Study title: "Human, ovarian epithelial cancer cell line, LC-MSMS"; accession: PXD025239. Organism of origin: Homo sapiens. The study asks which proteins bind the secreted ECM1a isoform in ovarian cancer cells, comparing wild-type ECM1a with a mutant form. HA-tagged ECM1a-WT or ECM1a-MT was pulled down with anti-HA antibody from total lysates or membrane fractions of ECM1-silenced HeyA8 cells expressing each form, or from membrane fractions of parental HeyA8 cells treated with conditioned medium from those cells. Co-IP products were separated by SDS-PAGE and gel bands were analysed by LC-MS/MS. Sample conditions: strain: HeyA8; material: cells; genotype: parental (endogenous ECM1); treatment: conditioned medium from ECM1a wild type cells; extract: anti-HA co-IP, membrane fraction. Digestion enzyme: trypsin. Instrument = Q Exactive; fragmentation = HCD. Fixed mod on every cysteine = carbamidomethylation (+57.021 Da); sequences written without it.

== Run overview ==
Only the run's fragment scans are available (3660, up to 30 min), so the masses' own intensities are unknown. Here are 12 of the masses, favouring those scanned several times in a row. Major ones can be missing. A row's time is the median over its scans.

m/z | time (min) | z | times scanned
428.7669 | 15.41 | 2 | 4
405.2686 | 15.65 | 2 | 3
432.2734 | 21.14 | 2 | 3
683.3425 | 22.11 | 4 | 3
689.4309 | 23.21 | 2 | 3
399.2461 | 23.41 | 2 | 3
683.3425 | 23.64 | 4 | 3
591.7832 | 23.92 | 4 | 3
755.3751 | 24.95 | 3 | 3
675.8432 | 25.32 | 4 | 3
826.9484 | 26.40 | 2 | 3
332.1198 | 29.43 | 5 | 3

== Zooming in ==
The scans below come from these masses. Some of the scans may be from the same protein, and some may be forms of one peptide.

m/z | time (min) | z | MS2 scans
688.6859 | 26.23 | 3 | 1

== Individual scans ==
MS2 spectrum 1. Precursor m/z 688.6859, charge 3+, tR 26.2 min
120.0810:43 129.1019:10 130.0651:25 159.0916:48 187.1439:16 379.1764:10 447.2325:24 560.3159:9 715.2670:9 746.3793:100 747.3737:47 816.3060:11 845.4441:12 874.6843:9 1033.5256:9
Identified fragments:
y4 447.2325
y5 560.3159
y7 746.3793
y8 845.4441
b9 1033.5256
imm. F 120.0810
imm. W 159.0916
Best match: DKAFELELSWVGELTNGR 0.90
Source protein: Proteasome subunit alpha type-3 (PSMA3, P25788)

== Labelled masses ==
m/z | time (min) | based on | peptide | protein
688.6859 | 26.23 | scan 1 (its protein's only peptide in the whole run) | DKAFELELSWVGELTNGR | PSMA3 (rests on one peptide)